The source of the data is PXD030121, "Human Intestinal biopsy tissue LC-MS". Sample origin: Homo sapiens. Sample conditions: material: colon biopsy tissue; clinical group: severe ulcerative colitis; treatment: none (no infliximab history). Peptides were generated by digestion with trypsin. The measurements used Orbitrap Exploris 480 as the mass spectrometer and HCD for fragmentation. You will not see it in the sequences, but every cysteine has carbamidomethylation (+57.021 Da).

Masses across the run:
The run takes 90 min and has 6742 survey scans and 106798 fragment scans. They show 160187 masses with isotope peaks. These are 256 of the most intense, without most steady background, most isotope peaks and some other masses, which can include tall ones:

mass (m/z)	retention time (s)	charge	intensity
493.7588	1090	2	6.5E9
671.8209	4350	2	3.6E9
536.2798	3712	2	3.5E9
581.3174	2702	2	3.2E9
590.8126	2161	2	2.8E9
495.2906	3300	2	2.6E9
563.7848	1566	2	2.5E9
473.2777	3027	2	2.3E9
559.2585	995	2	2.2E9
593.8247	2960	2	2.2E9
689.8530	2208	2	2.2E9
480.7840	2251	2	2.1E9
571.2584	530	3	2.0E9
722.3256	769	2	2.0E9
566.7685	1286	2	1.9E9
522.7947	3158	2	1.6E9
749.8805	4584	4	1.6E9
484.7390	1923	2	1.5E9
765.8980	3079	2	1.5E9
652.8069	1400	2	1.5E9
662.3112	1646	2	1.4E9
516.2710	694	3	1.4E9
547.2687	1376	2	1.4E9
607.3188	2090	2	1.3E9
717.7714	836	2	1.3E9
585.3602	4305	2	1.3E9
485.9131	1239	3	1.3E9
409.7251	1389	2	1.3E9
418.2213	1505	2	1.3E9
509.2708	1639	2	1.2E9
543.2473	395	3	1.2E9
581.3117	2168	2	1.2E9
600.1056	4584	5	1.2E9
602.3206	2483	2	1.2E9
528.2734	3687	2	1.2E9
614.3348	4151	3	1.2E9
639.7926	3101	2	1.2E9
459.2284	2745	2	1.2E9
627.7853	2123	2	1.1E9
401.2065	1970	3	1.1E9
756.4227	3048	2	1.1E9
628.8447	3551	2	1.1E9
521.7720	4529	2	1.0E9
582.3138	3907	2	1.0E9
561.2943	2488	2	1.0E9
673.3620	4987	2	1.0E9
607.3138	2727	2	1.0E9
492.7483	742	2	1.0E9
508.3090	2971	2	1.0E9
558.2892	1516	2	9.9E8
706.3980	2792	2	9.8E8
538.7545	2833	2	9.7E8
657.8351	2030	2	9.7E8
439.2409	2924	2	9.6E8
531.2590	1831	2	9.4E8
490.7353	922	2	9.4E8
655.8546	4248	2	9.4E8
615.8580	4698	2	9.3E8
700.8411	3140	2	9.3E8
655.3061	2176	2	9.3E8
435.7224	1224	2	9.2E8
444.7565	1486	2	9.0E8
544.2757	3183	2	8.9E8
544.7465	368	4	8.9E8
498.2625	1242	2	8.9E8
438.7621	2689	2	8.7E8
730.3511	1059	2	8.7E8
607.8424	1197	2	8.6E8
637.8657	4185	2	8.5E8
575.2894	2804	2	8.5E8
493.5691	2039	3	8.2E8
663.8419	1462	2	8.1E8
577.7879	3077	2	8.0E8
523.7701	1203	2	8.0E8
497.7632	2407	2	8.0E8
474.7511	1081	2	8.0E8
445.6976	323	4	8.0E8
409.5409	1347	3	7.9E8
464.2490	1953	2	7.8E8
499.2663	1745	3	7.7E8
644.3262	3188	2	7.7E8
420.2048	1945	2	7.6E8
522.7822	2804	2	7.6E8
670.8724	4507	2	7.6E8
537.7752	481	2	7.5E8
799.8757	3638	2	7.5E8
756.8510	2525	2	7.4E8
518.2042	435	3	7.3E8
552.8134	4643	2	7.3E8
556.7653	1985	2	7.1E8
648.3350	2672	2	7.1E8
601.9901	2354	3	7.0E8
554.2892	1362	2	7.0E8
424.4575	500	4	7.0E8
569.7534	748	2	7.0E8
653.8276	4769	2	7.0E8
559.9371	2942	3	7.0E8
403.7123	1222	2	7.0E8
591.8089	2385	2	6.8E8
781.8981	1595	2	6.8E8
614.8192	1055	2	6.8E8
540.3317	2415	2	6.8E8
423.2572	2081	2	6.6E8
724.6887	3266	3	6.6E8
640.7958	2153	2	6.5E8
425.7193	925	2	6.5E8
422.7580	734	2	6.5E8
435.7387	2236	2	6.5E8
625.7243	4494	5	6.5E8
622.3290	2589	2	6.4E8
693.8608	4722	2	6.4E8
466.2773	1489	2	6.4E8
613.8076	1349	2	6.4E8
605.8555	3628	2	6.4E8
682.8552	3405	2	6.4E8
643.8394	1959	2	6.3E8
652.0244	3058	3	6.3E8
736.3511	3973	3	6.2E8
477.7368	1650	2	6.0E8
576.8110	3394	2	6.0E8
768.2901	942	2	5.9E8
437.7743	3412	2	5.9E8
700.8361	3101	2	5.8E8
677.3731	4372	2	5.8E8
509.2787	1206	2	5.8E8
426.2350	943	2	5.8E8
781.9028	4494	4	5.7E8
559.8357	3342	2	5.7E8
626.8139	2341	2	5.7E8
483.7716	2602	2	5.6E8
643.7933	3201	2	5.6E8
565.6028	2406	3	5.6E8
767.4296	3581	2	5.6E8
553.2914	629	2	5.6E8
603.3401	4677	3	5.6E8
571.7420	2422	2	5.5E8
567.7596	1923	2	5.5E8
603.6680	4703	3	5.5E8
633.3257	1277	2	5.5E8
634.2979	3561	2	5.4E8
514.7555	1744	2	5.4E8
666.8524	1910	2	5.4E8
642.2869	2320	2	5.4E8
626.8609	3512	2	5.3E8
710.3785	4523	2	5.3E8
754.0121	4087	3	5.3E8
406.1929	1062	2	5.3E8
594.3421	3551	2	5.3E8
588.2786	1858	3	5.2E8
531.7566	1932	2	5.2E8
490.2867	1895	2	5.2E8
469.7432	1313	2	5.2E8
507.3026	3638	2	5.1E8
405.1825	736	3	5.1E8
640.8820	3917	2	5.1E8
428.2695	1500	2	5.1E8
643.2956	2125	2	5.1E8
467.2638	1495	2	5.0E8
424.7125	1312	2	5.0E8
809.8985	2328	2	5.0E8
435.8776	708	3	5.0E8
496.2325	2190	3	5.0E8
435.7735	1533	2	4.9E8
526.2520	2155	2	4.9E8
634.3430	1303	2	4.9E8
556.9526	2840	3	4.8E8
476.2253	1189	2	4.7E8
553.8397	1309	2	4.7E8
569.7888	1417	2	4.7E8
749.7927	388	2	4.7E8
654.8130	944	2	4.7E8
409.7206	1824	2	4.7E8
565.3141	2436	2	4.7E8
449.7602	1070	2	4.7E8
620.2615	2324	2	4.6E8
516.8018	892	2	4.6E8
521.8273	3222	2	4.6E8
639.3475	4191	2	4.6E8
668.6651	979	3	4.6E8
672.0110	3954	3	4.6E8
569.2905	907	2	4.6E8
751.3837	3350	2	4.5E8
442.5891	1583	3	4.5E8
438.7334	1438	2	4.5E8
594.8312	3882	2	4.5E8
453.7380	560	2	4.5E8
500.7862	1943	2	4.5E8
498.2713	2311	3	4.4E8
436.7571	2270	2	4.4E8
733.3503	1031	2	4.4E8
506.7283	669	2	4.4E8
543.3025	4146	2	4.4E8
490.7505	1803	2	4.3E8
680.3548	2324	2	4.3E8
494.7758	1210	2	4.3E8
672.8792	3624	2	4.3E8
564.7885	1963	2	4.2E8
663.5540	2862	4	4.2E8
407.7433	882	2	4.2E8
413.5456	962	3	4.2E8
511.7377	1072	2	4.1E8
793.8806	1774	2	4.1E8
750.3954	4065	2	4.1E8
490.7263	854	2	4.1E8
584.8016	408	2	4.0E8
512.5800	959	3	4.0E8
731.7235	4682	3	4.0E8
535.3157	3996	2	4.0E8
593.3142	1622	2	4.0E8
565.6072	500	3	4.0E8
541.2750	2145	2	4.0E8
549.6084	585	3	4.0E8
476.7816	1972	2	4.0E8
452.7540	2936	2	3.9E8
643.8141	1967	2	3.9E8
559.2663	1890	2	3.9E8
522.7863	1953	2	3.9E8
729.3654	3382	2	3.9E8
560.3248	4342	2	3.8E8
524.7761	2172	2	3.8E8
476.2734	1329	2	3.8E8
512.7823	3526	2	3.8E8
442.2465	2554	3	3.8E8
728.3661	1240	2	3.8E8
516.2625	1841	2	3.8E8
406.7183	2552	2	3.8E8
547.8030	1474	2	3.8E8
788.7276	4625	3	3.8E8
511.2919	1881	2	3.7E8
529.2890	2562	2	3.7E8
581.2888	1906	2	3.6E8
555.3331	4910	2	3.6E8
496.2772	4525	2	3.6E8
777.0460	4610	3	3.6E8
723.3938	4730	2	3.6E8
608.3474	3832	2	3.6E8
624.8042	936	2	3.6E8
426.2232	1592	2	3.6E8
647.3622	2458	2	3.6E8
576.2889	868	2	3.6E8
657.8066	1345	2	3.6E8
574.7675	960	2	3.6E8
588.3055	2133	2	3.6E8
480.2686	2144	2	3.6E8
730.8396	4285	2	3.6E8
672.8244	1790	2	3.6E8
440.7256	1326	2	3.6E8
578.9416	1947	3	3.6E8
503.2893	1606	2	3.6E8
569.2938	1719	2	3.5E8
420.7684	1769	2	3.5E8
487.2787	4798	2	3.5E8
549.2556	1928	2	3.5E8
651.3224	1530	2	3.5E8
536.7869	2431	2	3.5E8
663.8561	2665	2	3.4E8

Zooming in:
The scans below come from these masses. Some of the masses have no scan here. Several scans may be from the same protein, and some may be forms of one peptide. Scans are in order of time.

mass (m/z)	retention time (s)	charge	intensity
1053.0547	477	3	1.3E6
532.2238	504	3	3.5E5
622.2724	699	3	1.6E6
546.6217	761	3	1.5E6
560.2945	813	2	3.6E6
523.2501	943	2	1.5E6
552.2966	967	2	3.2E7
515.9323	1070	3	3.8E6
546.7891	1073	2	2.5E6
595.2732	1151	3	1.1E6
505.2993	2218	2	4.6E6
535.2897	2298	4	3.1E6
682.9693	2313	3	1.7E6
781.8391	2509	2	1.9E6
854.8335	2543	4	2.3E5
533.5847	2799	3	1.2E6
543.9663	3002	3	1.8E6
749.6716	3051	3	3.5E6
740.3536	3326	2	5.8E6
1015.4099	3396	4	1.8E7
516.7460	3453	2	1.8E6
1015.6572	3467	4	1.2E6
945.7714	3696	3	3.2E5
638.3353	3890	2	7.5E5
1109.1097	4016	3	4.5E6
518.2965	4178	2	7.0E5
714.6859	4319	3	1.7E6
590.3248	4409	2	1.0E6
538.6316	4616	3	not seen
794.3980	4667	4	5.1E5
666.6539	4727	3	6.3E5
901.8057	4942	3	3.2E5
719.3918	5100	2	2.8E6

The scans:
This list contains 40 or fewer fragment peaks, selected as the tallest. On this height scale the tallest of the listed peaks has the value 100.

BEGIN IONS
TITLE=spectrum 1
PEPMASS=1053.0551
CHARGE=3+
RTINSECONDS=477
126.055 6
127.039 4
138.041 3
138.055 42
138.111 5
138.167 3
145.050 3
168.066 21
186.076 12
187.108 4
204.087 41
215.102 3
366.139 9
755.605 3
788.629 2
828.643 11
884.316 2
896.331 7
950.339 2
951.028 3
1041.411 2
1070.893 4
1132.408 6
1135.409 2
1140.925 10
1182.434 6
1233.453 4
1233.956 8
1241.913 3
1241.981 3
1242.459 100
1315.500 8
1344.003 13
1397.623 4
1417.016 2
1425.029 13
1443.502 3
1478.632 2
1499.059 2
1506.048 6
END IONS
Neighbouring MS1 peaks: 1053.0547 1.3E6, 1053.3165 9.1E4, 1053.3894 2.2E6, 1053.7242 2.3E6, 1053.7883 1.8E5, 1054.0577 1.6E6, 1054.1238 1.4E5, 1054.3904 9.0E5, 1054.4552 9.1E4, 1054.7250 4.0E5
First choice: not identified

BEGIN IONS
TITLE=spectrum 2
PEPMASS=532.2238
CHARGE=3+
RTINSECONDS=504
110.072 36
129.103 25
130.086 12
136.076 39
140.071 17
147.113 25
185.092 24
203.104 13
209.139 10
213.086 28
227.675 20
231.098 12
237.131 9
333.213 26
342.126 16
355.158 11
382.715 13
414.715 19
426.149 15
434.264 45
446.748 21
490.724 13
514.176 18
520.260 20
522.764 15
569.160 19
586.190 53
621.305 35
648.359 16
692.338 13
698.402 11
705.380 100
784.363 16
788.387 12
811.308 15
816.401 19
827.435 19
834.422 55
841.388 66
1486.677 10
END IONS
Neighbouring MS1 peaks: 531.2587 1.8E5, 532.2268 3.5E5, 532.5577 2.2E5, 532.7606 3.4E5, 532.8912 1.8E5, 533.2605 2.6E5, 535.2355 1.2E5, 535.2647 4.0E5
First choice: QHCCPAGYTCNVK (0.99)
From: Progranulin (GRN, P28799)
Peak annotations: H immonium = 110.07 | y1-H2O = 129.10 | y1-NH3 = 130.09 | Y immonium = 136.08 | y1 = 147.11 | b5^2 = 342.13 | b3 = 426.15 | y4 = 520.26 | b4-NH3 = 569.16 | b4 = 586.19 | y5 = 621.31 | y6 = 784.36 | b7 = 811.31 | y7 = 841.39
Another precursor seems to contribute: ETEGDVTSVK/2 at m/z 532.76, with b2 = 231.10 | y3 = 333.21 | y4 = 434.26 | y6 = 648.36 | y7 = 705.38 | y8 = 834.42

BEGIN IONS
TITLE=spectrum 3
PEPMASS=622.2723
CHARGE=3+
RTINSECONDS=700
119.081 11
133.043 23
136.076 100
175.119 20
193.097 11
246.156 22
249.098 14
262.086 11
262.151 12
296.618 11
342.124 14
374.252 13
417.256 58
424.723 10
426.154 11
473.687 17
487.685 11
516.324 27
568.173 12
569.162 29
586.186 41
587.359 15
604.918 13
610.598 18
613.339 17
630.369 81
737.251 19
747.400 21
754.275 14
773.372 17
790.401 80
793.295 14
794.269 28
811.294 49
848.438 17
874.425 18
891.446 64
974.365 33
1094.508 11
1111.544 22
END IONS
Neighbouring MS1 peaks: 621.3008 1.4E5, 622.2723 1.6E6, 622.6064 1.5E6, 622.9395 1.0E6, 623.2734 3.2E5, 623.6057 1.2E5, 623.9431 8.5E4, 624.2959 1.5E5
Relative to scan 2, this peptide measures about 270.15 Da heavier. Shared peaks include scan 2's b3, b4, b5^2 and b7. Moved by the same mass: that scan's y1 to 417.26 (y3 here), y4 to 790.40 (y6 here), y5 to 891.45 (y7 here).
First choice: QHCCPAGYTCNVK[+43.0058]AR (0.90)
From: Progranulin (GRN, P28799)
Peak annotations: C(cam) immonium = 133.04 | Y immonium = 136.08 | y1 = 175.12 | y2 = 246.16 | b2-NH3 = 249.10 | TC internal = 262.09 | b5^2 = 342.12 | y3 = 417.26 | b3 = 426.15 | b8^2 = 487.69 | y4 = 516.32 | b4-H2O = 568.17 | b4-NH3 = 569.16 | b4 = 586.19 | y5-NH3 = 613.34 | y5 = 630.37 | b6-NH3 = 737.25 | b6 = 754.28 | y6-NH3 = 773.37 | y6 = 790.40 | b7-H2O = 793.30 | b7-NH3 = 794.27 | b7 = 811.29 | y7-NH3 = 874.43 | y7 = 891.45 | b8 = 974.37 | y9-NH3 = 1094.51

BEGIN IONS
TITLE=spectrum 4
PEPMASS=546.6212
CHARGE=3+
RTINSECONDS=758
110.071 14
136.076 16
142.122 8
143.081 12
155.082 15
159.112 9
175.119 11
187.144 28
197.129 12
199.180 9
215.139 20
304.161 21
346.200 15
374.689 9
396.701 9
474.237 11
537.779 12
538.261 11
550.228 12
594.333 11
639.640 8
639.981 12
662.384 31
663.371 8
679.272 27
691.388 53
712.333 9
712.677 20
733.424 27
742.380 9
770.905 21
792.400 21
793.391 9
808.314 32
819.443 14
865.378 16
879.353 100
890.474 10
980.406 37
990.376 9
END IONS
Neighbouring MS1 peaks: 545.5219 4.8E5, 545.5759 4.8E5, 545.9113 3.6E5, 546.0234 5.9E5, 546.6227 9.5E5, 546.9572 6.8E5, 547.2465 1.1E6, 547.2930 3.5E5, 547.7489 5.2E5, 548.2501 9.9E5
First choice: PGAGSLQHAQPPPQPR (0.90)
From: 3-phosphoinositide-dependent protein kinase 1 (PDPK1, O15530) (or a close relative)
Peak annotations: H immonium = 110.07 | b2 = 155.08 | y1 = 175.12 | y6^2 = 346.20 | b8^2 = 374.69 | b10^2 = 474.24 | y5 = 594.33 | y6 = 691.39 | y14^2 = 742.38 | y15^2 = 770.91 | y7 = 819.44 | y8 = 890.47

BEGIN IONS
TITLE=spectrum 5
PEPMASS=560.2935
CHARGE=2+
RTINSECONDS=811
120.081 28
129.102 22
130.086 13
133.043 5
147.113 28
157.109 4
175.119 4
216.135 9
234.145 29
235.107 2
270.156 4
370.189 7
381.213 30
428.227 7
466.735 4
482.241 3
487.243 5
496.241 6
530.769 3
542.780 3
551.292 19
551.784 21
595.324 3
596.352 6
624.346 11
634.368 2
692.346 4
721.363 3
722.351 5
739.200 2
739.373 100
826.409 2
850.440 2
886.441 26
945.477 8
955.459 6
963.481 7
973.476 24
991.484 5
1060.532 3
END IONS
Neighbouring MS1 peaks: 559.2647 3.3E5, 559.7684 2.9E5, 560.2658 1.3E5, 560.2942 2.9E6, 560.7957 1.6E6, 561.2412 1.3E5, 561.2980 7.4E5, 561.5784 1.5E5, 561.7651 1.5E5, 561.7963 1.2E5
First choice: RP[+15.9949]SAPVDFSK (0.90)
From: LRP chaperone MESD (MESD, Q14696)
Peak annotations: F immonium = 120.08 | y1-H2O = 129.10 | y1-NH3 = 130.09 | y1 = 147.11 | y2-H2O = 216.14 | y2 = 234.15 | FS internal = 235.11 | b2 = 270.16 | b7^2 = 370.19 | y3 = 381.21 | b4 = 428.23 | y9^2 = 482.24 | b9^2 = 487.24 | y4 = 496.24 | precursor-H2O^2 = 551.29 | precursor-NH3^2 = 551.78 | a6 = 596.35 | b6 = 624.35 | b7-H2O = 721.36 | b7-NH3 = 722.35 | b7 = 739.37 | y8 = 850.44 | b8 = 886.44 | y9-H2O = 945.48 | b9-H2O = 955.46 | y9 = 963.48 | b9 = 973.48

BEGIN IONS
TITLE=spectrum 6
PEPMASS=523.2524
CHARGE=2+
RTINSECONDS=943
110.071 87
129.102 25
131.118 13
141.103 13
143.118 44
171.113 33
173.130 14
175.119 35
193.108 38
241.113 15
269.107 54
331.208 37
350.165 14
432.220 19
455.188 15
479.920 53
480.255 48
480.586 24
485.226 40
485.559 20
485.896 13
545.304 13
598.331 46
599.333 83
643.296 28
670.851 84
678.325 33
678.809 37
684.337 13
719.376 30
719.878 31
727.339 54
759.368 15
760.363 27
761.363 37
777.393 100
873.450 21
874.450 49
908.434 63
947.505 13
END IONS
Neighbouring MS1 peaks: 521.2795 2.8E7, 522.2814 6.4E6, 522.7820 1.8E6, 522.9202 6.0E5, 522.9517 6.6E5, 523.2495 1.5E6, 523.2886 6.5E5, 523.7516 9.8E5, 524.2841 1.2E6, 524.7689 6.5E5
First choice: HMVTMDGVR (0.99)
From: E3 ubiquitin-protein ligase RNF213 (RNF213, Q63HN8)
Peak annotations: H immonium = 110.07 | y1 = 175.12 | a2 = 241.11 | b2 = 269.11 | y3 = 331.21 | b3-H2O = 350.17 | y6 = 678.33 | y7-NH3 = 760.36 | y7 = 777.39 | y8 = 908.43

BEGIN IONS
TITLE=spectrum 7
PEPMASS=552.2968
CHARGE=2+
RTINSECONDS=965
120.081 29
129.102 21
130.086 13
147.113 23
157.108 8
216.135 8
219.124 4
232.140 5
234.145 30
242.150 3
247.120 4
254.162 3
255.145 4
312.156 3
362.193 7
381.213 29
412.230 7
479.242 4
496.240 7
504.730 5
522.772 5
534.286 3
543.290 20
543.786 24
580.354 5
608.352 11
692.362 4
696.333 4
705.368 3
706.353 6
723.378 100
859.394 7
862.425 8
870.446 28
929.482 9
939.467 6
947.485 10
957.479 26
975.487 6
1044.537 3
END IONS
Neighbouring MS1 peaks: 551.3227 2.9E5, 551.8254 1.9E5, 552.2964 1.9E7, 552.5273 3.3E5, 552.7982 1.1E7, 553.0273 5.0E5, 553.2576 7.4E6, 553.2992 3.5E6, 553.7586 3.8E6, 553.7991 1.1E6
Compared with scan 5, this peptide measures about 15.99 Da lighter. Shared peaks include that scan's y1, y2, y3 and y4. Shifted by that mass, divided by the ion's charge: that scan's b2 to 254.16, b4 to 412.23, b6 to 608.35, b7 to 723.38, b7^2 to 362.19.
First choice: RPSAPVDFSK (0.99)
From: LRP chaperone MESD (MESD, Q14696)
Peak annotations: F immonium = 120.08 | y1-H2O = 129.10 | y1-NH3 = 130.09 | y1 = 147.11 | y2-H2O = 216.14 | y2 = 234.15 | b2 = 254.16 | b5^2 = 255.15 | PVD internal = 312.16 | b7^2 = 362.19 | y3 = 381.21 | b4 = 412.23 | b9^2 = 479.24 | y4 = 496.24 | precursor-H2O^2 = 543.29 | precursor-NH3^2 = 543.79 | a6 = 580.35 | b6 = 608.35 | y6 = 692.36 | b7-H2O = 705.37 | b7-NH3 = 706.35 | b7 = 723.38 | b8 = 870.45 | a9 = 929.48 | b9-H2O = 939.47 | y9 = 947.49 | b9 = 957.48

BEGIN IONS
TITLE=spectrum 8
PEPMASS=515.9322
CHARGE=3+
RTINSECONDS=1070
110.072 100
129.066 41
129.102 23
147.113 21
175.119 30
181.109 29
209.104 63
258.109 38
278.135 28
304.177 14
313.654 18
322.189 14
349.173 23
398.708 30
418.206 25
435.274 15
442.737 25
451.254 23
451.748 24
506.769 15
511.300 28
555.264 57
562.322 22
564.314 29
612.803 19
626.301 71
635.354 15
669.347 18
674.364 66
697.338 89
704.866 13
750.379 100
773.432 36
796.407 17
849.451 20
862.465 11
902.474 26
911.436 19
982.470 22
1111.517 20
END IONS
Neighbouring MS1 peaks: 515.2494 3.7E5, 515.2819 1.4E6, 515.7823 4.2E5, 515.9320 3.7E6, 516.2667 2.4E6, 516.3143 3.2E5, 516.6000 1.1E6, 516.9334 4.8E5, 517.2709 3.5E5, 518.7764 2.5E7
First choice: HALLEADVAAHQDR (0.99)
From: Spectrin alpha chain, non-erythrocytic 1 (SPTAN1, Q13813)
Peak annotations: H immonium = 110.07 | y1 = 175.12 | a2 = 181.11 | b2 = 209.10 | y4^2 = 278.14 | b3-H2O = 304.18 | y5^2 = 313.65 | b3 = 322.19 | y6^2 = 349.17 | y7^2 = 398.71 | y3 = 418.21 | b4 = 435.27 | y4 = 555.26 | b5 = 564.31 | y11^2 = 612.80 | y5 = 626.30 | b6 = 635.35 | y12^2 = 669.35 | y6 = 697.34 | y13^2 = 704.87 | b7 = 750.38 | y7 = 796.41 | b8 = 849.45 | b9-H2O = 902.47 | y8 = 911.44 | y9 = 982.47 | y10 = 1111.52

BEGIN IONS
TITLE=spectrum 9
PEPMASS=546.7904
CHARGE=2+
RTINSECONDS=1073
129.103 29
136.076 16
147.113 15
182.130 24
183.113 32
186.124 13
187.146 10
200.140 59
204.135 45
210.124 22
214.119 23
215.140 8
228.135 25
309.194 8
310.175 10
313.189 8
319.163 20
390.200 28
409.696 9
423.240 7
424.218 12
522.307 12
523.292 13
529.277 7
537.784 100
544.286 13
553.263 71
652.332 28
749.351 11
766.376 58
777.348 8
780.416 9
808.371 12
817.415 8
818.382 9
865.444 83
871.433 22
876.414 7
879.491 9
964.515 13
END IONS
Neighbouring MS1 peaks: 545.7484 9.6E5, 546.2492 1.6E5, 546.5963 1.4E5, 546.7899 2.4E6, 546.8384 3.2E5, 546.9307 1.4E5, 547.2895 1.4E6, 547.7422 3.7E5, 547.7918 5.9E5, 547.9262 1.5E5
First choice: QVVNVYADGK (0.99)
From: Butyrophilin subfamily 3 member A3 (BTN3A3, O00478) (or a close relative)
Peak annotations: y1-H2O = 129.10 | Y immonium = 136.08 | y1 = 147.11 | y2-H2O = 186.12 | a2 = 200.14 | y2 = 204.14 | b2-H2O = 210.12 | VN internal = 214.12 | b2 = 228.14 | b3-H2O = 309.19 | b3-NH3 = 310.18 | VVN internal = 313.19 | y3 = 319.16 | y4 = 390.20 | b4-H2O = 423.24 | b4-NH3 = 424.22 | b5-H2O = 522.31 | b5-NH3 = 523.29 | precursor-H2O^2 = 537.78 | y5 = 553.26 | y6 = 652.33 | y7-NH3 = 749.35 | y7 = 766.38 | y8 = 865.44 | b8-H2O = 871.43 | y9 = 964.52

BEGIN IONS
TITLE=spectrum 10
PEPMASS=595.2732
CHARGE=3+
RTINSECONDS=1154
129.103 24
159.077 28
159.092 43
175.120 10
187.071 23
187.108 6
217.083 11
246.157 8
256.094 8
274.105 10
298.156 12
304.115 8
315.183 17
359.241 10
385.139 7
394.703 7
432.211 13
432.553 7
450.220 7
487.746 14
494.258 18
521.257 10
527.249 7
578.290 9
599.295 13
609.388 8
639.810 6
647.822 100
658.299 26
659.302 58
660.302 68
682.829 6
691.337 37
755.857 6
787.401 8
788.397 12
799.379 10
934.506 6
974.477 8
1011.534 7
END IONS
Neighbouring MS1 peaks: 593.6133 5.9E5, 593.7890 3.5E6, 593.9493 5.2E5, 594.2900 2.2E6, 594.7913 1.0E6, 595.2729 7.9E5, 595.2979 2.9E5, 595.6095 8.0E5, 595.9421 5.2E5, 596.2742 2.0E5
First choice: DASESPGENCQHLLAR (0.99)
From: Tetratricopeptide repeat protein 38 (TTC38, Q5R3I4)
Peak annotations: a2 = 159.08 | y1 = 175.12 | b2 = 187.07 | SE internal = 217.08 | y2 = 246.16 | b3-H2O = 256.09 | b3 = 274.11 | SES internal = 304.12 | y3 = 359.24 | b4-H2O = 385.14 | y10^2 = 599.30 | y5 = 609.39 | y11^2 = 647.82 | y12-NH3^2 = 682.83 | y12^2 = 691.34 | y13^2 = 755.86 | y14^2 = 799.38

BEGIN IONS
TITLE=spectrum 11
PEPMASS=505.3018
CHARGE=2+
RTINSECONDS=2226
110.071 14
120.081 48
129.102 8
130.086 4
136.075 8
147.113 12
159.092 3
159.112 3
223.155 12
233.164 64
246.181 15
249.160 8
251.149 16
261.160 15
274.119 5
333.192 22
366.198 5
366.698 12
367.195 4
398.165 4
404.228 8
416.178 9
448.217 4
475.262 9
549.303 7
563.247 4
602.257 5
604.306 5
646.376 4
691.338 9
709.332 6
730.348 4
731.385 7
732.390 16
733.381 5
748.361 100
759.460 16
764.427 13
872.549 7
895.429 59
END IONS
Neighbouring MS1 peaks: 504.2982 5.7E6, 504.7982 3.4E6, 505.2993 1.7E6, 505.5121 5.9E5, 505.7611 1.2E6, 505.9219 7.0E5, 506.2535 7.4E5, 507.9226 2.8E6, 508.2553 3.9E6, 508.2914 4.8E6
First choice: HLLTLADVK (0.99)
From: E3 ubiquitin-protein ligase RNF213 (RNF213, Q63HN8)
Peak annotations: H immonium = 110.07 | y1-H2O = 129.10 | y1-NH3 = 130.09 | y1 = 147.11 | a2 = 223.16 | y2 = 246.18 | b2 = 251.15 | y6 = 646.38 | y7 = 759.46 | b7 = 764.43 | y8 = 872.55
Another precursor seems to contribute: IFGSEAAWK/2 at m/z 504.76, with b2 = 261.16 | y2 = 333.19 | y3 = 404.23 | y4 = 475.26 | y5 = 604.31 | y6 = 691.34 | y7 = 748.36 | y8 = 895.43

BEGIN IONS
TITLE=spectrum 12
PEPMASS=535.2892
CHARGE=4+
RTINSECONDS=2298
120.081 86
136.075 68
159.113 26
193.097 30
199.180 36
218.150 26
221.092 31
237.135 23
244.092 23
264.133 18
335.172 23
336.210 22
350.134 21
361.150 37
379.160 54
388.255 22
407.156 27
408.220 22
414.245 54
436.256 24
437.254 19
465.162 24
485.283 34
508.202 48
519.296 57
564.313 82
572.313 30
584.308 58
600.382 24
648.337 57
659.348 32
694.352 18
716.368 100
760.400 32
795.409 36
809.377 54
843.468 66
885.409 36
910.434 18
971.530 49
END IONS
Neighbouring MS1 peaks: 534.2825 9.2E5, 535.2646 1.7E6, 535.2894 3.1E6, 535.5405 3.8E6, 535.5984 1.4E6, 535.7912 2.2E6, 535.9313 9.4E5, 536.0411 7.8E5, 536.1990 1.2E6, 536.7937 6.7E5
First choice: PAPVAQPPAAAPPSAVGSSAAAPR (0.90)
From: Coiled-coil-helix-coiled-coil-helix domain-containing protein 2 (CHCHD2, Q9Y6H1) (or a close relative)
Peak annotations: y9^2 = 408.22 | y4 = 414.25 | b5 = 436.26 | y5 = 485.28 | b6 = 564.31 | y6 = 572.31 | y13^2 = 584.31 | y7 = 659.35 | y8 = 716.37 | b11 = 971.53

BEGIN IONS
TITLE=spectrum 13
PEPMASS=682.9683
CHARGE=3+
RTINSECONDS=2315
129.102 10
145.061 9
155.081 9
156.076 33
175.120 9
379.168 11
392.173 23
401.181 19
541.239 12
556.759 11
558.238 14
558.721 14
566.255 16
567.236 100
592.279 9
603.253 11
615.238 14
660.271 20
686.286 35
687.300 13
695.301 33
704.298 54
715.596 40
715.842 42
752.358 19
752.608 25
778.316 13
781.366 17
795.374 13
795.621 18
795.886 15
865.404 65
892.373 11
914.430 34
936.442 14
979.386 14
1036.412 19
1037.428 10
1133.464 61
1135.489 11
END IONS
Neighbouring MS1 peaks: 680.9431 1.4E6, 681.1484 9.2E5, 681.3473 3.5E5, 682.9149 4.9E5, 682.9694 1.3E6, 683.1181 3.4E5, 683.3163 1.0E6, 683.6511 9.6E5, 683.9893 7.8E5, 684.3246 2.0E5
First choice: AGHSSYTPLPGSNYSEGWH (0.99)
From: HLA class II histocompatibility antigen, DM beta chain (HLA-DMB, P28068)
Peak annotations: GS internal = 145.06 | PG internal = 155.08 | y1 = 156.08 | b8-H2O^2 = 392.17 | b8^2 = 401.18 | y10-NH3^2 = 558.72 | y10^2 = 567.24 | b6 = 603.25 | b7-H2O = 686.29 | b7 = 704.30 | y6 = 778.32 | b9 = 914.43 | y8 = 979.39 | y9 = 1036.41 | y10 = 1133.46

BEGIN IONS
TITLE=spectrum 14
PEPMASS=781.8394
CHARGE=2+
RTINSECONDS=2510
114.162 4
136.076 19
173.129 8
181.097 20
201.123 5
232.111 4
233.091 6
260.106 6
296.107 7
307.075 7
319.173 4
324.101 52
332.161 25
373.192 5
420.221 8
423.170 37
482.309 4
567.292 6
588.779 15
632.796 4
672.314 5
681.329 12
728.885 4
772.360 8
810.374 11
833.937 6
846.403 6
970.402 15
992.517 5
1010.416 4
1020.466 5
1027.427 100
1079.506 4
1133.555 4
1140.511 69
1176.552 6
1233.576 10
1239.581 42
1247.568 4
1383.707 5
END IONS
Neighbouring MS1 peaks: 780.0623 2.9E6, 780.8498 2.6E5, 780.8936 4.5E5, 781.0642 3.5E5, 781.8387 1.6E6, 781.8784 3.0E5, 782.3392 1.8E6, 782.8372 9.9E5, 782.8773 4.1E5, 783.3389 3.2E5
First choice: YCVLGCENFTSGR (0.99)
From: Butyrophilin subfamily 3 member A3 (BTN3A3, O00478)
Peak annotations: Y immonium = 136.08 | CV-CO internal = 232.11 | CV internal = 260.11 | a2 = 296.11 | y3 = 319.17 | b2 = 324.10 | y6-H2O^2 = 332.16 | CVL internal = 373.19 | y4 = 420.22 | b3 = 423.17 | y5 = 567.29 | y6 = 681.33 | y7 = 810.37 | y8 = 970.40 | y9 = 1027.43 | y10 = 1140.51 | y11 = 1239.58

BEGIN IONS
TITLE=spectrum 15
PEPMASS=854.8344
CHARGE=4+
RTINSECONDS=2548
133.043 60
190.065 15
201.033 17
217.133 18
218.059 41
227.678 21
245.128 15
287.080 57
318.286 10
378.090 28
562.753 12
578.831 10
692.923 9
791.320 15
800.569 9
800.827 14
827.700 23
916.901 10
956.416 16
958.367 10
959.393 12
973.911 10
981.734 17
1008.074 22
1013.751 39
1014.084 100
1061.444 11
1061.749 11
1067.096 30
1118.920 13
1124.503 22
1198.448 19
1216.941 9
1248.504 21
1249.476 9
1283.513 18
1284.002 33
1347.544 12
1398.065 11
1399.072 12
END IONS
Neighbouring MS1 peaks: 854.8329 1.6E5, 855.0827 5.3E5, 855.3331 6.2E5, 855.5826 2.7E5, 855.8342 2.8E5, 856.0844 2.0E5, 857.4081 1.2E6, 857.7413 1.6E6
First choice: GCCPFTQAVCCEDHIHCCPAGFTCDTQK (0.90)
From: Progranulin (GRN, P28799)
Peak annotations: C(cam) immonium = 133.04 | a2 = 190.07 | b2 = 218.06 | b3 = 378.09 | y10^2 = 562.75 | y13^2 = 791.32 | y26^4 = 800.57 | y26^4+i = 800.83 | y8 = 956.42 | y16^2 = 973.91 | y25^3 = 1013.75 | y25^3+i = 1014.08 | y26^3 = 1067.10 | y10 = 1124.50 | y19^2 = 1198.45 | y21^2 = 1283.51 | y22^2 = 1347.54 | y23^2 = 1398.07

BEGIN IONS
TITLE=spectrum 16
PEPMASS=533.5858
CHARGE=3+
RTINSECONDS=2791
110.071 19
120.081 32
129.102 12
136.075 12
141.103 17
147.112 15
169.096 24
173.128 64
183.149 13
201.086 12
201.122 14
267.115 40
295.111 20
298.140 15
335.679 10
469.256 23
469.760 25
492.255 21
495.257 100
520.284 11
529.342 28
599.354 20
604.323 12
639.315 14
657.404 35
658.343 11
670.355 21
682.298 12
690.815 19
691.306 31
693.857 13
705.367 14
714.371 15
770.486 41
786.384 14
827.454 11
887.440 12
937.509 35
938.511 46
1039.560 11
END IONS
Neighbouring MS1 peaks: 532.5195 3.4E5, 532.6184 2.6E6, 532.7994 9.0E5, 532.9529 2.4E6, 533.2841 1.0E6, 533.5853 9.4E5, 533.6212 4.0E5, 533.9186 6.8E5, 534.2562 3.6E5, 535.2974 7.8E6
First choice: TVQMDHTFFPGYR (0.90)
From: Xanthine dehydrogenase/oxidase (XDH, P47989)
Peak annotations: H immonium = 110.07 | F immonium = 120.08 | Y immonium = 136.08 | a2 = 173.13 | b2 = 201.12 | y4 = 492.26 | y5 = 639.32 | y11-H2O^2 = 690.82 | y11-NH3^2 = 691.31 | y6 = 786.38 | y7 = 887.44

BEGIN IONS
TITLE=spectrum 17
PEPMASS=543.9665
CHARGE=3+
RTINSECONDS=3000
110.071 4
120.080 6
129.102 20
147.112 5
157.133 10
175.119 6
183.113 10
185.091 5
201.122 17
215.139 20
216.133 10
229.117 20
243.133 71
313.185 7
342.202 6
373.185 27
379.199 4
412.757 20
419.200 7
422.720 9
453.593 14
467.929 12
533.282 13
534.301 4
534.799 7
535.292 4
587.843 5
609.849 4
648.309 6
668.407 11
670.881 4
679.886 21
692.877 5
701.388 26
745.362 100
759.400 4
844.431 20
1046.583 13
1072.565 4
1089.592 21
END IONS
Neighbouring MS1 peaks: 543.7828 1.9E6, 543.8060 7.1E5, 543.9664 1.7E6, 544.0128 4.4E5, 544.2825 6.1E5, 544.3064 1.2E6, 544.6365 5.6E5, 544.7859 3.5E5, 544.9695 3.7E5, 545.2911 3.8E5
First choice: IDPSKPESILK[+43.0058]MTK (0.25)
From: LRP chaperone MESD (MESD, Q14696), if the peptide is right
Peak annotations: y1-H2O = 129.10 | y1 = 147.11 | a2 = 201.12 | b2 = 229.12 | PSK internal = 313.19 | y3 = 379.20 | b8-NH3^2 = 419.20 | y12^3 = 467.93 | y12-NH3^2 = 692.88 | y12^2 = 701.39 | y9-NH3 = 1072.57 | y9 = 1089.59

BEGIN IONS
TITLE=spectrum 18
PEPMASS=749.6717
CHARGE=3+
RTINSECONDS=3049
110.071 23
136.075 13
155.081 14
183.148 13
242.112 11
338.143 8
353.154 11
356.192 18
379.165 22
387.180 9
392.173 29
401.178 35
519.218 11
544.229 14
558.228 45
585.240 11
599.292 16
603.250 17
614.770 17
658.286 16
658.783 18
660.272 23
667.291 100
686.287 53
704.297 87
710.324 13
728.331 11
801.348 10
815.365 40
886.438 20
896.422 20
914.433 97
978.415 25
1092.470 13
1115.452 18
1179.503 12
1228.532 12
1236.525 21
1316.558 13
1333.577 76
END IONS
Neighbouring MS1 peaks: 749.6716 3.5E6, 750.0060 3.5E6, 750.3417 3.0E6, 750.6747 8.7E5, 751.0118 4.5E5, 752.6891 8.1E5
Compared with scan 13, this peptide measures about 200.11 Da heavier. Shared peaks include that scan's b6, b7, b8^2 and b9. Shifted by that mass, divided by the ion's charge: that scan's y1 to 356.19 (y3 here), y8 to 1179.50 (y10 here), y9 to 1236.53 (y11 here), y10 to 1333.58 (y12 here), y10^2 to 667.29 (y12^2 here).
First choice: AGHSSYTPLPGSNYSEGWHIS (0.99)
From: HLA class II histocompatibility antigen, DM beta chain (HLA-DMB, P28068)
Peak annotations: H immonium = 110.07 | Y immonium = 136.08 | PG internal = 155.08 | PGS internal = 242.11 | b4 = 353.15 | y3 = 356.19 | b8-H2O^2 = 392.17 | b8^2 = 401.18 | PGSNY internal = 519.22 | b6-H2O = 585.24 | y5 = 599.29 | b6 = 603.25 | y12-H2O^2 = 658.29 | y12-NH3^2 = 658.78 | y12^2 = 667.29 | b7-H2O = 686.29 | b7 = 704.30 | y6-H2O = 710.32 | y6 = 728.33 | b8 = 801.35 | y7 = 815.37 | a9 = 886.44 | b9-H2O = 896.42 | b9 = 914.43 | y9 = 1092.47 | y10 = 1179.50 | y11 = 1236.53 | y12-NH3 = 1316.56 | y12 = 1333.58

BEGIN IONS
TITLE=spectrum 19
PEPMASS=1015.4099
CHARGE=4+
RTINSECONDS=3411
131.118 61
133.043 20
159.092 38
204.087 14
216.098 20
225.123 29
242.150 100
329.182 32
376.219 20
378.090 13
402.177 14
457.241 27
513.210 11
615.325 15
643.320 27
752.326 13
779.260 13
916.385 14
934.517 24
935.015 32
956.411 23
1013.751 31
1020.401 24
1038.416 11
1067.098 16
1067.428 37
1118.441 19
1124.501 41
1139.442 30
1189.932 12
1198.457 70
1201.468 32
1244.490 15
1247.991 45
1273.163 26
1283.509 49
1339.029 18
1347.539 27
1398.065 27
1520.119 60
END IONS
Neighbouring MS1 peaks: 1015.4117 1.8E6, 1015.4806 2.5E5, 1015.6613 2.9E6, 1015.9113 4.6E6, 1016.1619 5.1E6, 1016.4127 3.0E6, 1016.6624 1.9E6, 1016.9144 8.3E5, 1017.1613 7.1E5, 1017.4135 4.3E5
Relative to scan 15, this peptide measures about 642.30 Da heavier. Recurring here: scan 15's y8, y10, y19^2, y21^2, y22^2, y23^2, y25^3 and y26^3. Shifted by that mass: that scan's b3 to 1020.40 (b9 here).
First choice: LQSGAWGCCPFTQAVCCEDHIHCCPAGFTCDTQK (0.99)
From: Progranulin (GRN, P28799)
Peak annotations: C(cam) immonium = 133.04 | W immonium = 159.09 | QS internal = 216.10 | b2-NH3 = 225.12 | b2 = 242.15 | b3 = 329.18 | y3 = 376.22 | GCC internal = 378.09 | SGAW internal = 402.18 | b5 = 457.24 | a6 = 615.33 | b6 = 643.32 | y6 = 752.33 | y15^2 = 916.39 | y8 = 956.41 | y25^3 = 1013.75 | b9 = 1020.40 | y17^2 = 1038.42 | y26^3 = 1067.10 | y26^3+i = 1067.43 | y18^2 = 1118.44 | y10 = 1124.50 | y28^3 = 1139.44 | y19-NH3^2 = 1189.93 | y19^2 = 1198.46 | y29^3 = 1201.47 | y20^2 = 1247.99 | y32^3 = 1273.16 | y21^2 = 1283.51 | y22-NH3^2 = 1339.03 | y22^2 = 1347.54 | y23^2 = 1398.07 | y25^2 = 1520.12

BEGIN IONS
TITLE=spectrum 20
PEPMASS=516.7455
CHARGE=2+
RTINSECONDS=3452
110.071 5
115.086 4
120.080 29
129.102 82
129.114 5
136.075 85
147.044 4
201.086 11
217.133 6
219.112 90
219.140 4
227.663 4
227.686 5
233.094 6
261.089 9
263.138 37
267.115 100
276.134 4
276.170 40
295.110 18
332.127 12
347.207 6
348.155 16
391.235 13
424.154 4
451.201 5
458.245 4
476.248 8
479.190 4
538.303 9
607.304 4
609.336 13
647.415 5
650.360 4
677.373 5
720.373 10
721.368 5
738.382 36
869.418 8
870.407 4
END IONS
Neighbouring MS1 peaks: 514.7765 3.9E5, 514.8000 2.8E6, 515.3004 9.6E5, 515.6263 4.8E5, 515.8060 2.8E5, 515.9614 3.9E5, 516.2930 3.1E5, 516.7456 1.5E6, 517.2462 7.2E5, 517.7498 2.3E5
First choice: YMEAFKPF (0.99)
From: Importin subunit beta-1 (KPNB1, Q14974)
Peak annotations: F immonium = 120.08 | Y immonium = 136.08 | EA internal = 201.09 | AF internal = 219.11 | ME-CO internal = 233.09 | ME internal = 261.09 | y2 = 263.14 | a2 = 267.12 | FK internal = 276.17 | b2 = 295.11 | MEA internal = 332.13 | AFK internal = 347.21 | EAF internal = 348.16 | y3 = 391.24 | b3 = 424.15 | EAFK internal = 476.25 | y4 = 538.30 | y5 = 609.34 | y6-H2O = 720.37 | y6-NH3 = 721.37 | y6 = 738.38 | y7 = 869.42

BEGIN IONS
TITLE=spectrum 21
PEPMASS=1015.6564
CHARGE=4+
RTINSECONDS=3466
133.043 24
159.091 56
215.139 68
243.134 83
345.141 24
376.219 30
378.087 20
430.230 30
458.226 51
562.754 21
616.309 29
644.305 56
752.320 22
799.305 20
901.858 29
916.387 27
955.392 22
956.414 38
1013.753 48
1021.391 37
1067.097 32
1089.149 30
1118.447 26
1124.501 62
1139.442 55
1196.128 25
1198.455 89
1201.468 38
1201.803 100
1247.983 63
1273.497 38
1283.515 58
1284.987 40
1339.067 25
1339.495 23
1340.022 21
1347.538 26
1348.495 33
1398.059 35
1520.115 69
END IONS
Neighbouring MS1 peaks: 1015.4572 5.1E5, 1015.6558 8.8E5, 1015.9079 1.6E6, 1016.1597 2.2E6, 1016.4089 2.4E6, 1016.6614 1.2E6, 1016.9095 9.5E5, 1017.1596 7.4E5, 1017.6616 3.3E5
Against scan 19, the neutral mass is about 0.99 Da heavier. Recurring here: scan 19's y21^2, y22^2, y23^2, y25^2, y25^3, y26^3, y28^3 and y29^3. Shifted by that mass: scan 19's b2 to 243.13, b5 to 458.23, b6 to 644.31, b9 to 1021.39.
First choice: LQ[+0.9840]SGAWGCCPFTQAVCCEDHIHCCPAGFTCDTQK (0.90)
From: Progranulin (GRN, P28799)
Peak annotations: C(cam) immonium = 133.04 | W immonium = 159.09 | a2 = 215.14 | b2 = 243.13 | DTQ internal = 345.14 | y3 = 376.22 | a5 = 430.23 | b5 = 458.23 | y10^2 = 562.75 | a6 = 616.31 | b6 = 644.31 | y6 = 752.32 | y19^3 = 799.31 | y15^2 = 916.39 | y8 = 956.41 | y25^3 = 1013.75 | b9 = 1021.39 | y26^3 = 1067.10 | b10 = 1118.45 | y10 = 1124.50 | y28^3 = 1139.44 | y19^2 = 1198.46 | y29^3 = 1201.47 | y29^3+i = 1201.80 | y20^2 = 1247.98 | y21^2 = 1283.52 | y22^2 = 1347.54 | y23^2 = 1398.06 | y25^2 = 1520.12

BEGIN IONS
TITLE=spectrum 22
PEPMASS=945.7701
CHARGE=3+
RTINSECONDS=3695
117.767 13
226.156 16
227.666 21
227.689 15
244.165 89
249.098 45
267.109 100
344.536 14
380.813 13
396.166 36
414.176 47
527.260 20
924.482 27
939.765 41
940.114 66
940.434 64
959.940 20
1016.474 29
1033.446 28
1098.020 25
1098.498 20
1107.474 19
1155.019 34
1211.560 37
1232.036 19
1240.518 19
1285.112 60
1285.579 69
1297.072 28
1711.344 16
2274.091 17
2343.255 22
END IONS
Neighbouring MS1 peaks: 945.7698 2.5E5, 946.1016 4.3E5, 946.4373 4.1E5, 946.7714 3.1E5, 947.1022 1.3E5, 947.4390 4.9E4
First choice: EHFINYLTQCHCYHVAEFELPK (0.90)
From: Immunoglobulin-binding protein 1 (IGBP1, P78318)
Peak annotations: y2-H2O = 226.16 | y2 = 244.17 | b2-H2O = 249.10 | b2 = 267.11 | b3-H2O = 396.17 | b3 = 414.18 | b4 = 527.26 | precursor-H2O^3 = 939.77 | precursor-NH3^3 = 940.11 | y15^2 = 959.94 | y16^2 = 1016.47 | y17^2 = 1098.02 | y18^2 = 1155.02 | y19^2 = 1211.56 | y20^2 = 1285.11

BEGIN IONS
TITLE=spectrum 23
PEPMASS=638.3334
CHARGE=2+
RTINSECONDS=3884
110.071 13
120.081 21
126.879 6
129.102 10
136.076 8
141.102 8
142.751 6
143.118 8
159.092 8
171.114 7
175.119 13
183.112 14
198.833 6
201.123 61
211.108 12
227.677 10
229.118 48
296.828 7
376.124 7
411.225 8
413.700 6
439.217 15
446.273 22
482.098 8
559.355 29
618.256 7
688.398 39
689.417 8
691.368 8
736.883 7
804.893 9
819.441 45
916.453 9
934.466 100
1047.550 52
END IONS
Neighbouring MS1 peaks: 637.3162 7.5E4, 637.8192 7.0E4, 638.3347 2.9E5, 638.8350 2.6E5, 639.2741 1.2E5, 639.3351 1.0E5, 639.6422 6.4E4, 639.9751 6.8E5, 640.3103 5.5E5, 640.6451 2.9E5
First choice: EVIDMELSALR (0.99)
From: E3 ubiquitin-protein ligase RNF213 (RNF213, Q63HN8)
Peak annotations: y1 = 175.12 | a2 = 201.12 | b2-H2O = 211.11 | b2 = 229.12 | b4-H2O = 439.22 | y4 = 446.27 | y5 = 559.36 | y6 = 688.40 | y7 = 819.44 | y8-H2O = 916.45 | y8 = 934.47 | y9 = 1047.55

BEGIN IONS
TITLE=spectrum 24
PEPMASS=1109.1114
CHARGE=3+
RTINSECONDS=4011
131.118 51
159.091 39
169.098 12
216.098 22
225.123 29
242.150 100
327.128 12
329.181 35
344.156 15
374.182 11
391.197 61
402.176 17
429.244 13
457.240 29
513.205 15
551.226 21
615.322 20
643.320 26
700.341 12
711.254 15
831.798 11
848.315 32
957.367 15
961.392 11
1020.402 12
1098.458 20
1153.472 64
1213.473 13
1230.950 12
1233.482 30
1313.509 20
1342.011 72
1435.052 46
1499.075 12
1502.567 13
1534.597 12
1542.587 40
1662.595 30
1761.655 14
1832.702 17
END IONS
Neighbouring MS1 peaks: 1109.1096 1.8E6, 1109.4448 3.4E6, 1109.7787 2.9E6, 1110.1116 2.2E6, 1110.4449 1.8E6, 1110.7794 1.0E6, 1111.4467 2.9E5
Compared with scan 19, this peptide measures about 733.30 Da lighter. The peaks in common include scan 19's b2, b3, b5, b6 and b9. Moved by the same mass, divided by the ion's charge: that scan's y10 to 391.20 (y4 here), y19^2 to 831.80 (y13^2 here), y25^2 to 1153.47 (y19^2 here).
First choice: LQSGAWGCCPFTQAVCCEDHIHCCPAGF (0.99)
From: Progranulin (GRN, P28799)
Peak annotations: W immonium = 159.09 | PA internal = 169.10 | QS internal = 216.10 | b2-NH3 = 225.12 | b2 = 242.15 | b3 = 329.18 | QSGA internal = 344.16 | y4 = 391.20 | SGAW internal = 402.18 | a5 = 429.24 | b5 = 457.24 | y5 = 551.23 | a6 = 615.32 | b6 = 643.32 | b7 = 700.34 | y6 = 711.25 | y13^2 = 831.80 | y7 = 848.32 | y8 = 961.39 | b9 = 1020.40 | y9 = 1098.46 | y19^2 = 1153.47 | y10 = 1213.47 | y20^2 = 1233.48 | y21^2 = 1313.51 | y22^2 = 1342.01 | y23^2 = 1435.05 | y25^2 = 1499.08 | y12 = 1502.57 | y26^2 = 1542.59 | y13 = 1662.60 | y14 = 1761.66 | y15 = 1832.70

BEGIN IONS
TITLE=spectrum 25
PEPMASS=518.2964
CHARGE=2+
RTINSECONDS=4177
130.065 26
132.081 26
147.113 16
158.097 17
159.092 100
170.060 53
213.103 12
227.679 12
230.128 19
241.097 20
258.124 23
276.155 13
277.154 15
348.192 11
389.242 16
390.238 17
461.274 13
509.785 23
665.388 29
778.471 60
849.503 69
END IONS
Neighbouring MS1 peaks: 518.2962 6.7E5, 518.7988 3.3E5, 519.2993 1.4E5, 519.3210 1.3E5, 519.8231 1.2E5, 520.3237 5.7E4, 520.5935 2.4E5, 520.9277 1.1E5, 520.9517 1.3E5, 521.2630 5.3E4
First choice: WALYLIEK (0.99)
From: Tetratricopeptide repeat protein 38 (TTC38, Q5R3I4)
Peak annotations: y1 = 147.11 | W immonium = 159.09 | a2 = 230.13 | b2 = 258.12 | y2 = 276.16 | LY internal = 277.15 | ALY internal = 348.19 | y3 = 389.24 | LYL internal = 390.24 | ALYL internal = 461.27 | precursor-NH3^2 = 509.79 | y5 = 665.39 | y6 = 778.47 | y7 = 849.50

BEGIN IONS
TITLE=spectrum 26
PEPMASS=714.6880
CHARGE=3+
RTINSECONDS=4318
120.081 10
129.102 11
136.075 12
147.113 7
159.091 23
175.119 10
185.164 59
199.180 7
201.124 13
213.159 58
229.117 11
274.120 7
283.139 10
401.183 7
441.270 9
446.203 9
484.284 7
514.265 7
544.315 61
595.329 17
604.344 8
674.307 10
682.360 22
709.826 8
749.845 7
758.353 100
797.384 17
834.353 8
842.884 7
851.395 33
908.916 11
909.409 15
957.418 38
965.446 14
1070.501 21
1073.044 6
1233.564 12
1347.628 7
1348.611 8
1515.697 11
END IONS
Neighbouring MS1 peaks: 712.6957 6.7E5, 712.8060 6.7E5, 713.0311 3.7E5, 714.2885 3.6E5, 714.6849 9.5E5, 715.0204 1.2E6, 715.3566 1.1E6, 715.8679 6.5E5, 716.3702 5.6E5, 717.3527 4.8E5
First choice: VLIDWPANYLCDSPSHVR (0.99)
From: Toll-like receptor 2 (TLR2, O60603)
Peak annotations: Y immonium = 136.08 | W immonium = 159.09 | y1 = 175.12 | a2 = 185.16 | ID-CO internal = 201.12 | b2 = 213.16 | ID internal = 229.12 | LC internal = 274.12 | PAN internal = 283.14 | b4 = 441.27 | PANY internal = 446.20 | y5 = 595.33 | y11^2 = 674.31 | y6 = 682.36 | y12^2 = 709.83 | y13-NH3^2 = 749.85 | y13^2 = 758.35 | y7 = 797.38 | y14-NH3^2 = 842.88 | y14^2 = 851.40 | y8 = 957.42 | y16^2 = 965.45 | y9 = 1070.50 | y10 = 1233.56 | y13 = 1515.70

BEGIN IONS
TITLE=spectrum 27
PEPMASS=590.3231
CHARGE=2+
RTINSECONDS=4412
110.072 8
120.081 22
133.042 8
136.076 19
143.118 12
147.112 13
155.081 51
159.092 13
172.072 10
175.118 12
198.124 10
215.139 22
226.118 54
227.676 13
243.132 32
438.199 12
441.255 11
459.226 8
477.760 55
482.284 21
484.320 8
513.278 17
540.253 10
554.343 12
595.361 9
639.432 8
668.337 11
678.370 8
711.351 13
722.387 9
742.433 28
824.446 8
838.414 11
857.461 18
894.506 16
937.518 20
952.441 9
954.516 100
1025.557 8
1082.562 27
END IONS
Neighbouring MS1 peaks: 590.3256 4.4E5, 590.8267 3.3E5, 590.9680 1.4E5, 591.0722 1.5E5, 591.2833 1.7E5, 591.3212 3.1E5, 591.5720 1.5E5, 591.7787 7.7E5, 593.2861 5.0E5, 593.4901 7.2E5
First choice: PGAPDFLAHVR (0.90)
From: Catechol O-methyltransferase (COMT, P21964)
Peak annotations: H immonium = 110.07 | F immonium = 120.08 | b2 = 155.08 | y1 = 175.12 | a3 = 198.12 | b3 = 226.12 | b5 = 438.20 | y8^2 = 477.76 | y4 = 482.28 | y9^2 = 513.28 | y5 = 595.36 | y6 = 742.43 | y7 = 857.46 | y8 = 954.52 | y9 = 1025.56 | y10 = 1082.56

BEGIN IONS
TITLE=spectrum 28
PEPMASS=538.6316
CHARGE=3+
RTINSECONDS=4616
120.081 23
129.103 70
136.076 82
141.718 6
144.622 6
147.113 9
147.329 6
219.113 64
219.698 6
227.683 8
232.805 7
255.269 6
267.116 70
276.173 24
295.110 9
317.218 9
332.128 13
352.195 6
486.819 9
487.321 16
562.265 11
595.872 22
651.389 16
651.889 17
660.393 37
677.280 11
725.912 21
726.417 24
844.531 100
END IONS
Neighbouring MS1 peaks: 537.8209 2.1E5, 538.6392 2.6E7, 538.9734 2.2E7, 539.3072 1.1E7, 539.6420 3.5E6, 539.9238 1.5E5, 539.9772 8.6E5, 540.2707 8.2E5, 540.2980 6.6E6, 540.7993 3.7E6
First choice: YMEAFKPFLGIGLK (0.99)
From: Importin subunit beta-1 (KPNB1, Q14974)
Peak annotations: F immonium = 120.08 | y1-H2O = 129.10 | Y immonium = 136.08 | y1 = 147.11 | AF internal = 219.11 | a2 = 267.12 | FK internal = 276.17 | b2 = 295.11 | y3 = 317.22 | MEA internal = 332.13 | y9^2 = 486.82 | y5 = 487.32 | y11^2 = 595.87 | y12-H2O^2 = 651.39 | y12-NH3^2 = 651.89 | y12^2 = 660.39 | y13^2 = 725.91 | y13^2+i = 726.42 | y8 = 844.53

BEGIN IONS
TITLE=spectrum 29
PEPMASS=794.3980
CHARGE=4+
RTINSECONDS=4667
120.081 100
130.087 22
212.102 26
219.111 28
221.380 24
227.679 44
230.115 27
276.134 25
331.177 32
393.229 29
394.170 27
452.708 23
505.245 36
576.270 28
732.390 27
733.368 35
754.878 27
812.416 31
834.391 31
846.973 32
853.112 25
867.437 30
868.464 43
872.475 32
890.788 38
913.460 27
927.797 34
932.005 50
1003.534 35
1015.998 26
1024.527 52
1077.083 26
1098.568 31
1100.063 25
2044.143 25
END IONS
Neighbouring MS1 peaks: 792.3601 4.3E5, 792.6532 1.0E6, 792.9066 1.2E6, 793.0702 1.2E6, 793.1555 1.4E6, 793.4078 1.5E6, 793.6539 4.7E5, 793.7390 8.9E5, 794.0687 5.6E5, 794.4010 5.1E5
First choice: AGTFQAFEQFGQQLLAHGHYASPEIK[+43.0058]QK (0.30); AGTFQAFEQFGQQLLAHGHYASPEIKQK[+43.0058] (0.05)
From: Spectrin alpha chain, non-erythrocytic 1 (SPTAN1, Q13813), if the peptide is right
Peak annotations, assuming the first: F immonium = 120.08 | y1-NH3 = 130.09 | b3-H2O = 212.10 | AF internal = 219.11 | b3 = 230.12 | FQ internal = 276.13 | y6^2 = 393.23 | b5 = 505.25 | b6 = 576.27 | y19^3 = 732.39 | y13^2 = 754.88 | b8-H2O = 834.39 | y7 = 872.48 | y23^3 = 890.79 | y16^2 = 932.01 | y18^2 = 1024.53

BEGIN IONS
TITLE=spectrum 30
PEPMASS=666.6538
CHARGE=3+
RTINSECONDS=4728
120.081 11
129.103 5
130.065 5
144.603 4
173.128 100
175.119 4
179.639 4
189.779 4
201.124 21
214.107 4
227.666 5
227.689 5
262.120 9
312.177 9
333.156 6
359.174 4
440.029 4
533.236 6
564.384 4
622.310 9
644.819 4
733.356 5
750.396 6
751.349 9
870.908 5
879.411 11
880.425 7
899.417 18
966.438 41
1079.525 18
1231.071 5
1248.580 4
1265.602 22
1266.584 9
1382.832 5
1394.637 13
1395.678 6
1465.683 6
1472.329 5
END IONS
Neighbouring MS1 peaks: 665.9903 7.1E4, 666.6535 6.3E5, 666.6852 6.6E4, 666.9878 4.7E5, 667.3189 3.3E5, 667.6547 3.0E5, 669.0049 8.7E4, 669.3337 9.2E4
First choice: SLGGFAAEWLSQEYFHR (0.99)
From: E3 ubiquitin-protein ligase RNF213 (RNF213, Q63HN8)
Peak annotations: F immonium = 120.08 | a2 = 173.13 | y1 = 175.12 | b2 = 201.12 | GGF internal = 262.12 | y2 = 312.18 | GGFA internal = 333.16 | y4 = 622.31 | b8 = 733.36 | y5 = 751.35 | y14^2 = 870.91 | y6 = 879.41 | y15^2 = 899.42 | y7 = 966.44 | y8 = 1079.53 | y9-NH3 = 1248.58 | y9 = 1265.60 | y10 = 1394.64 | y11 = 1465.68

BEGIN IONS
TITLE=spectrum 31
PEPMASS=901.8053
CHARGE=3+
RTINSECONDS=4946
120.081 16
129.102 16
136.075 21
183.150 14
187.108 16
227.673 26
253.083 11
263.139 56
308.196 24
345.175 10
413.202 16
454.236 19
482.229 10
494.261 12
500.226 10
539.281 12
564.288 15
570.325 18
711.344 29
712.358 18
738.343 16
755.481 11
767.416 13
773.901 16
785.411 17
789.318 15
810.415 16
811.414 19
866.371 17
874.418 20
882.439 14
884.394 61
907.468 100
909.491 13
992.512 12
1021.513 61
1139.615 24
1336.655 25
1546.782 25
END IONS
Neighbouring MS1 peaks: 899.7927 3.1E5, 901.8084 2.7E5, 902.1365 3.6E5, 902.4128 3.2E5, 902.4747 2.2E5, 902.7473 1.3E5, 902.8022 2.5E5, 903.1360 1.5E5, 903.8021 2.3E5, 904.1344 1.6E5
First choice: SVASVGGNIITASPISDLNPVFMASGAK (0.90)
From: Xanthine dehydrogenase/oxidase (XDH, P47989)
Peak annotations: F immonium = 120.08 | y1-H2O = 129.10 | b2 = 187.11 | b4 = 345.18 | PISD internal = 413.20 | y9^2 = 454.24 | y6 = 564.29 | y7 = 711.34 | b9-H2O = 767.42 | y15^2 = 773.90 | b9 = 785.41 | y8 = 810.42 | y9 = 907.47 | y10 = 1021.51 | b13-H2O = 1139.62 | y13 = 1336.66 | y15 = 1546.78

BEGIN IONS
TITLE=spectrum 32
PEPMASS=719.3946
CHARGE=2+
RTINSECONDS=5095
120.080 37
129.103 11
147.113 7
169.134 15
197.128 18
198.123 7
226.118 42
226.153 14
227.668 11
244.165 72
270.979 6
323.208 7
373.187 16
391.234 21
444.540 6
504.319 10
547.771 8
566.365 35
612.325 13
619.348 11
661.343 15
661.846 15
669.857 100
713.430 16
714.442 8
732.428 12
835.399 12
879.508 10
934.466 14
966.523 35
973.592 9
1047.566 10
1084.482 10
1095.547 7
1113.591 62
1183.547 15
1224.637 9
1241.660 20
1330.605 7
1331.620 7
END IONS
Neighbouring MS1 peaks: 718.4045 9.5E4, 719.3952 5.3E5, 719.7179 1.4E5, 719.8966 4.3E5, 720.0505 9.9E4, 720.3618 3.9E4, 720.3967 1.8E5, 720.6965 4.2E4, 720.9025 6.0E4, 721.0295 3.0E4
First choice: VPQFSFLDIFPK (0.99)
From: E3 ubiquitin-protein ligase RNF213 (RNF213, Q63HN8)
Peak annotations: F immonium = 120.08 | y1-H2O = 129.10 | y1 = 147.11 | a2 = 169.13 | b2 = 197.13 | PQ-CO internal = 198.12 | PQ internal = 226.12 | y2-H2O = 226.15 | y2 = 244.17 | PQF internal = 373.19 | y3 = 391.23 | y4 = 504.32 | y10-H2O^2 = 612.33 | y5 = 619.35 | y11-NH3^2 = 661.34 | y11-NH3^2+i = 661.85 | y11^2 = 669.86 | y6 = 732.43 | b8 = 934.47 | y8 = 966.52 | y9 = 1113.59 | y10-NH3 = 1224.64 | y10 = 1241.66

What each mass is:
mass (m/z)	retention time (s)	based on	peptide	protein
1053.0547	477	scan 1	no label	-
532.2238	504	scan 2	QHCCPAGYTCNVK	GRN
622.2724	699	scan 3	QHCCPAGYTCNVK[+43.0058]AR	GRN
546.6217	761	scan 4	PGAGSLQHAQPPPQPR	PDPK1 (or a close relative)
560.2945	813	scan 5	RP[+15.9949]SAPVDFSK	MESD
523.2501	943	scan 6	HMVTMDGVR	RNF213
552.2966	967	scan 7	RPSAPVDFSK	MESD
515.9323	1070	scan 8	HALLEADVAAHQDR	SPTAN1
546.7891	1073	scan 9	QVVNVYADGK	BTN3A3 (or a close relative)
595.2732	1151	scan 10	DASESPGENCQHLLAR	TTC38
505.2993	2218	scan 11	HLLTLADVK	RNF213
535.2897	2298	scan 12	PAPVAQPPAAAPPSAVGSSAAAPR	CHCHD2 (or a close relative)
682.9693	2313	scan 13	AGHSSYTPLPGSNYSEGWH	HLA-DMB
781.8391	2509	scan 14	YCVLGCENFTSGR	BTN3A3
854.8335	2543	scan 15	GCCPFTQAVCCEDHIHCCPAGFTCDTQK	GRN
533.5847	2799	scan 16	TVQMDHTFFPGYR	XDH
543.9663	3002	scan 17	IDPSKPESILK[+43.0058]MTK (only a guess)	MESD, if the peptide is right
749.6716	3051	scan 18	AGHSSYTPLPGSNYSEGWHIS	HLA-DMB
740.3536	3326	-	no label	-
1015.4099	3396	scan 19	LQSGAWGCCPFTQAVCCEDHIHCCPAGFTCDTQK	GRN
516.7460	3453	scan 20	YMEAFKPF	KPNB1
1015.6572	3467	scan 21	LQ[+0.9840]SGAWGCCPFTQAVCCEDHIHCCPAGFTCDTQK	GRN
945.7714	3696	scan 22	EHFINYLTQCHCYHVAEFELPK	IGBP1
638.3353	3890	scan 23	EVIDMELSALR	RNF213
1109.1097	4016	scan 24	LQSGAWGCCPFTQAVCCEDHIHCCPAGF	GRN
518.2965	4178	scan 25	WALYLIEK	TTC38
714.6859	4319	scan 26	VLIDWPANYLCDSPSHVR	TLR2
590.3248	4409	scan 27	PGAPDFLAHVR	COMT
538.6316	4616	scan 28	YMEAFKPFLGIGLK	KPNB1
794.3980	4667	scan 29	AGTFQAFEQFGQQLLAHGHYASPEIK[+43.0058]QK (only a guess)	SPTAN1, if the peptide is right
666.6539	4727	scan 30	SLGGFAAEWLSQEYFHR	RNF213
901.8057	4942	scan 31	SVASVGGNIITASPISDLNPVFMASGAK	XDH
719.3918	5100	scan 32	VPQFSFLDIFPK	RNF213

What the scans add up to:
- Scans 2, 3, 15, 19, 21 and 24: 5 peptides of Progranulin (GRN, P28799). These scans cover residues 299-332 and 479-493 of its 593 residues.
- Scans 6, 11, 23, 30 and 32: 5 peptides of E3 ubiquitin-protein ligase RNF213 (RNF213, Q63HN8). These scans cover residues 1050-1058, 2118-2129, 2137-2147, 2277-2285 and 3274-3290 of its 5207 residues.
- Scans 9 and 14: 2 peptides of Butyrophilin subfamily 3 member A3 (BTN3A3, O00478). These scans cover residues 74-83 and 382-394 of its 584 residues. 1 of the peptides could also come from a close relative.
- Scans 10 and 25: 2 peptides of Tetratricopeptide repeat protein 38 (TTC38, Q5R3I4). These scans cover residues 258-265 and 358-373 of its 469 residues.
- Scans 13 and 18: 2 peptides of HLA class II histocompatibility antigen, DM beta chain (HLA-DMB, P28068). These scans cover residues 243-263 of its 263 residues.
- Scans 16 and 31: 2 peptides of Xanthine dehydrogenase/oxidase (XDH, P47989). These scans cover residues 344-371 and 382-394 of its 1333 residues.
- Scans 20 and 28: 2 peptides of Importin subunit beta-1 (KPNB1, Q14974). These scans cover residues 646-659 of its 876 residues.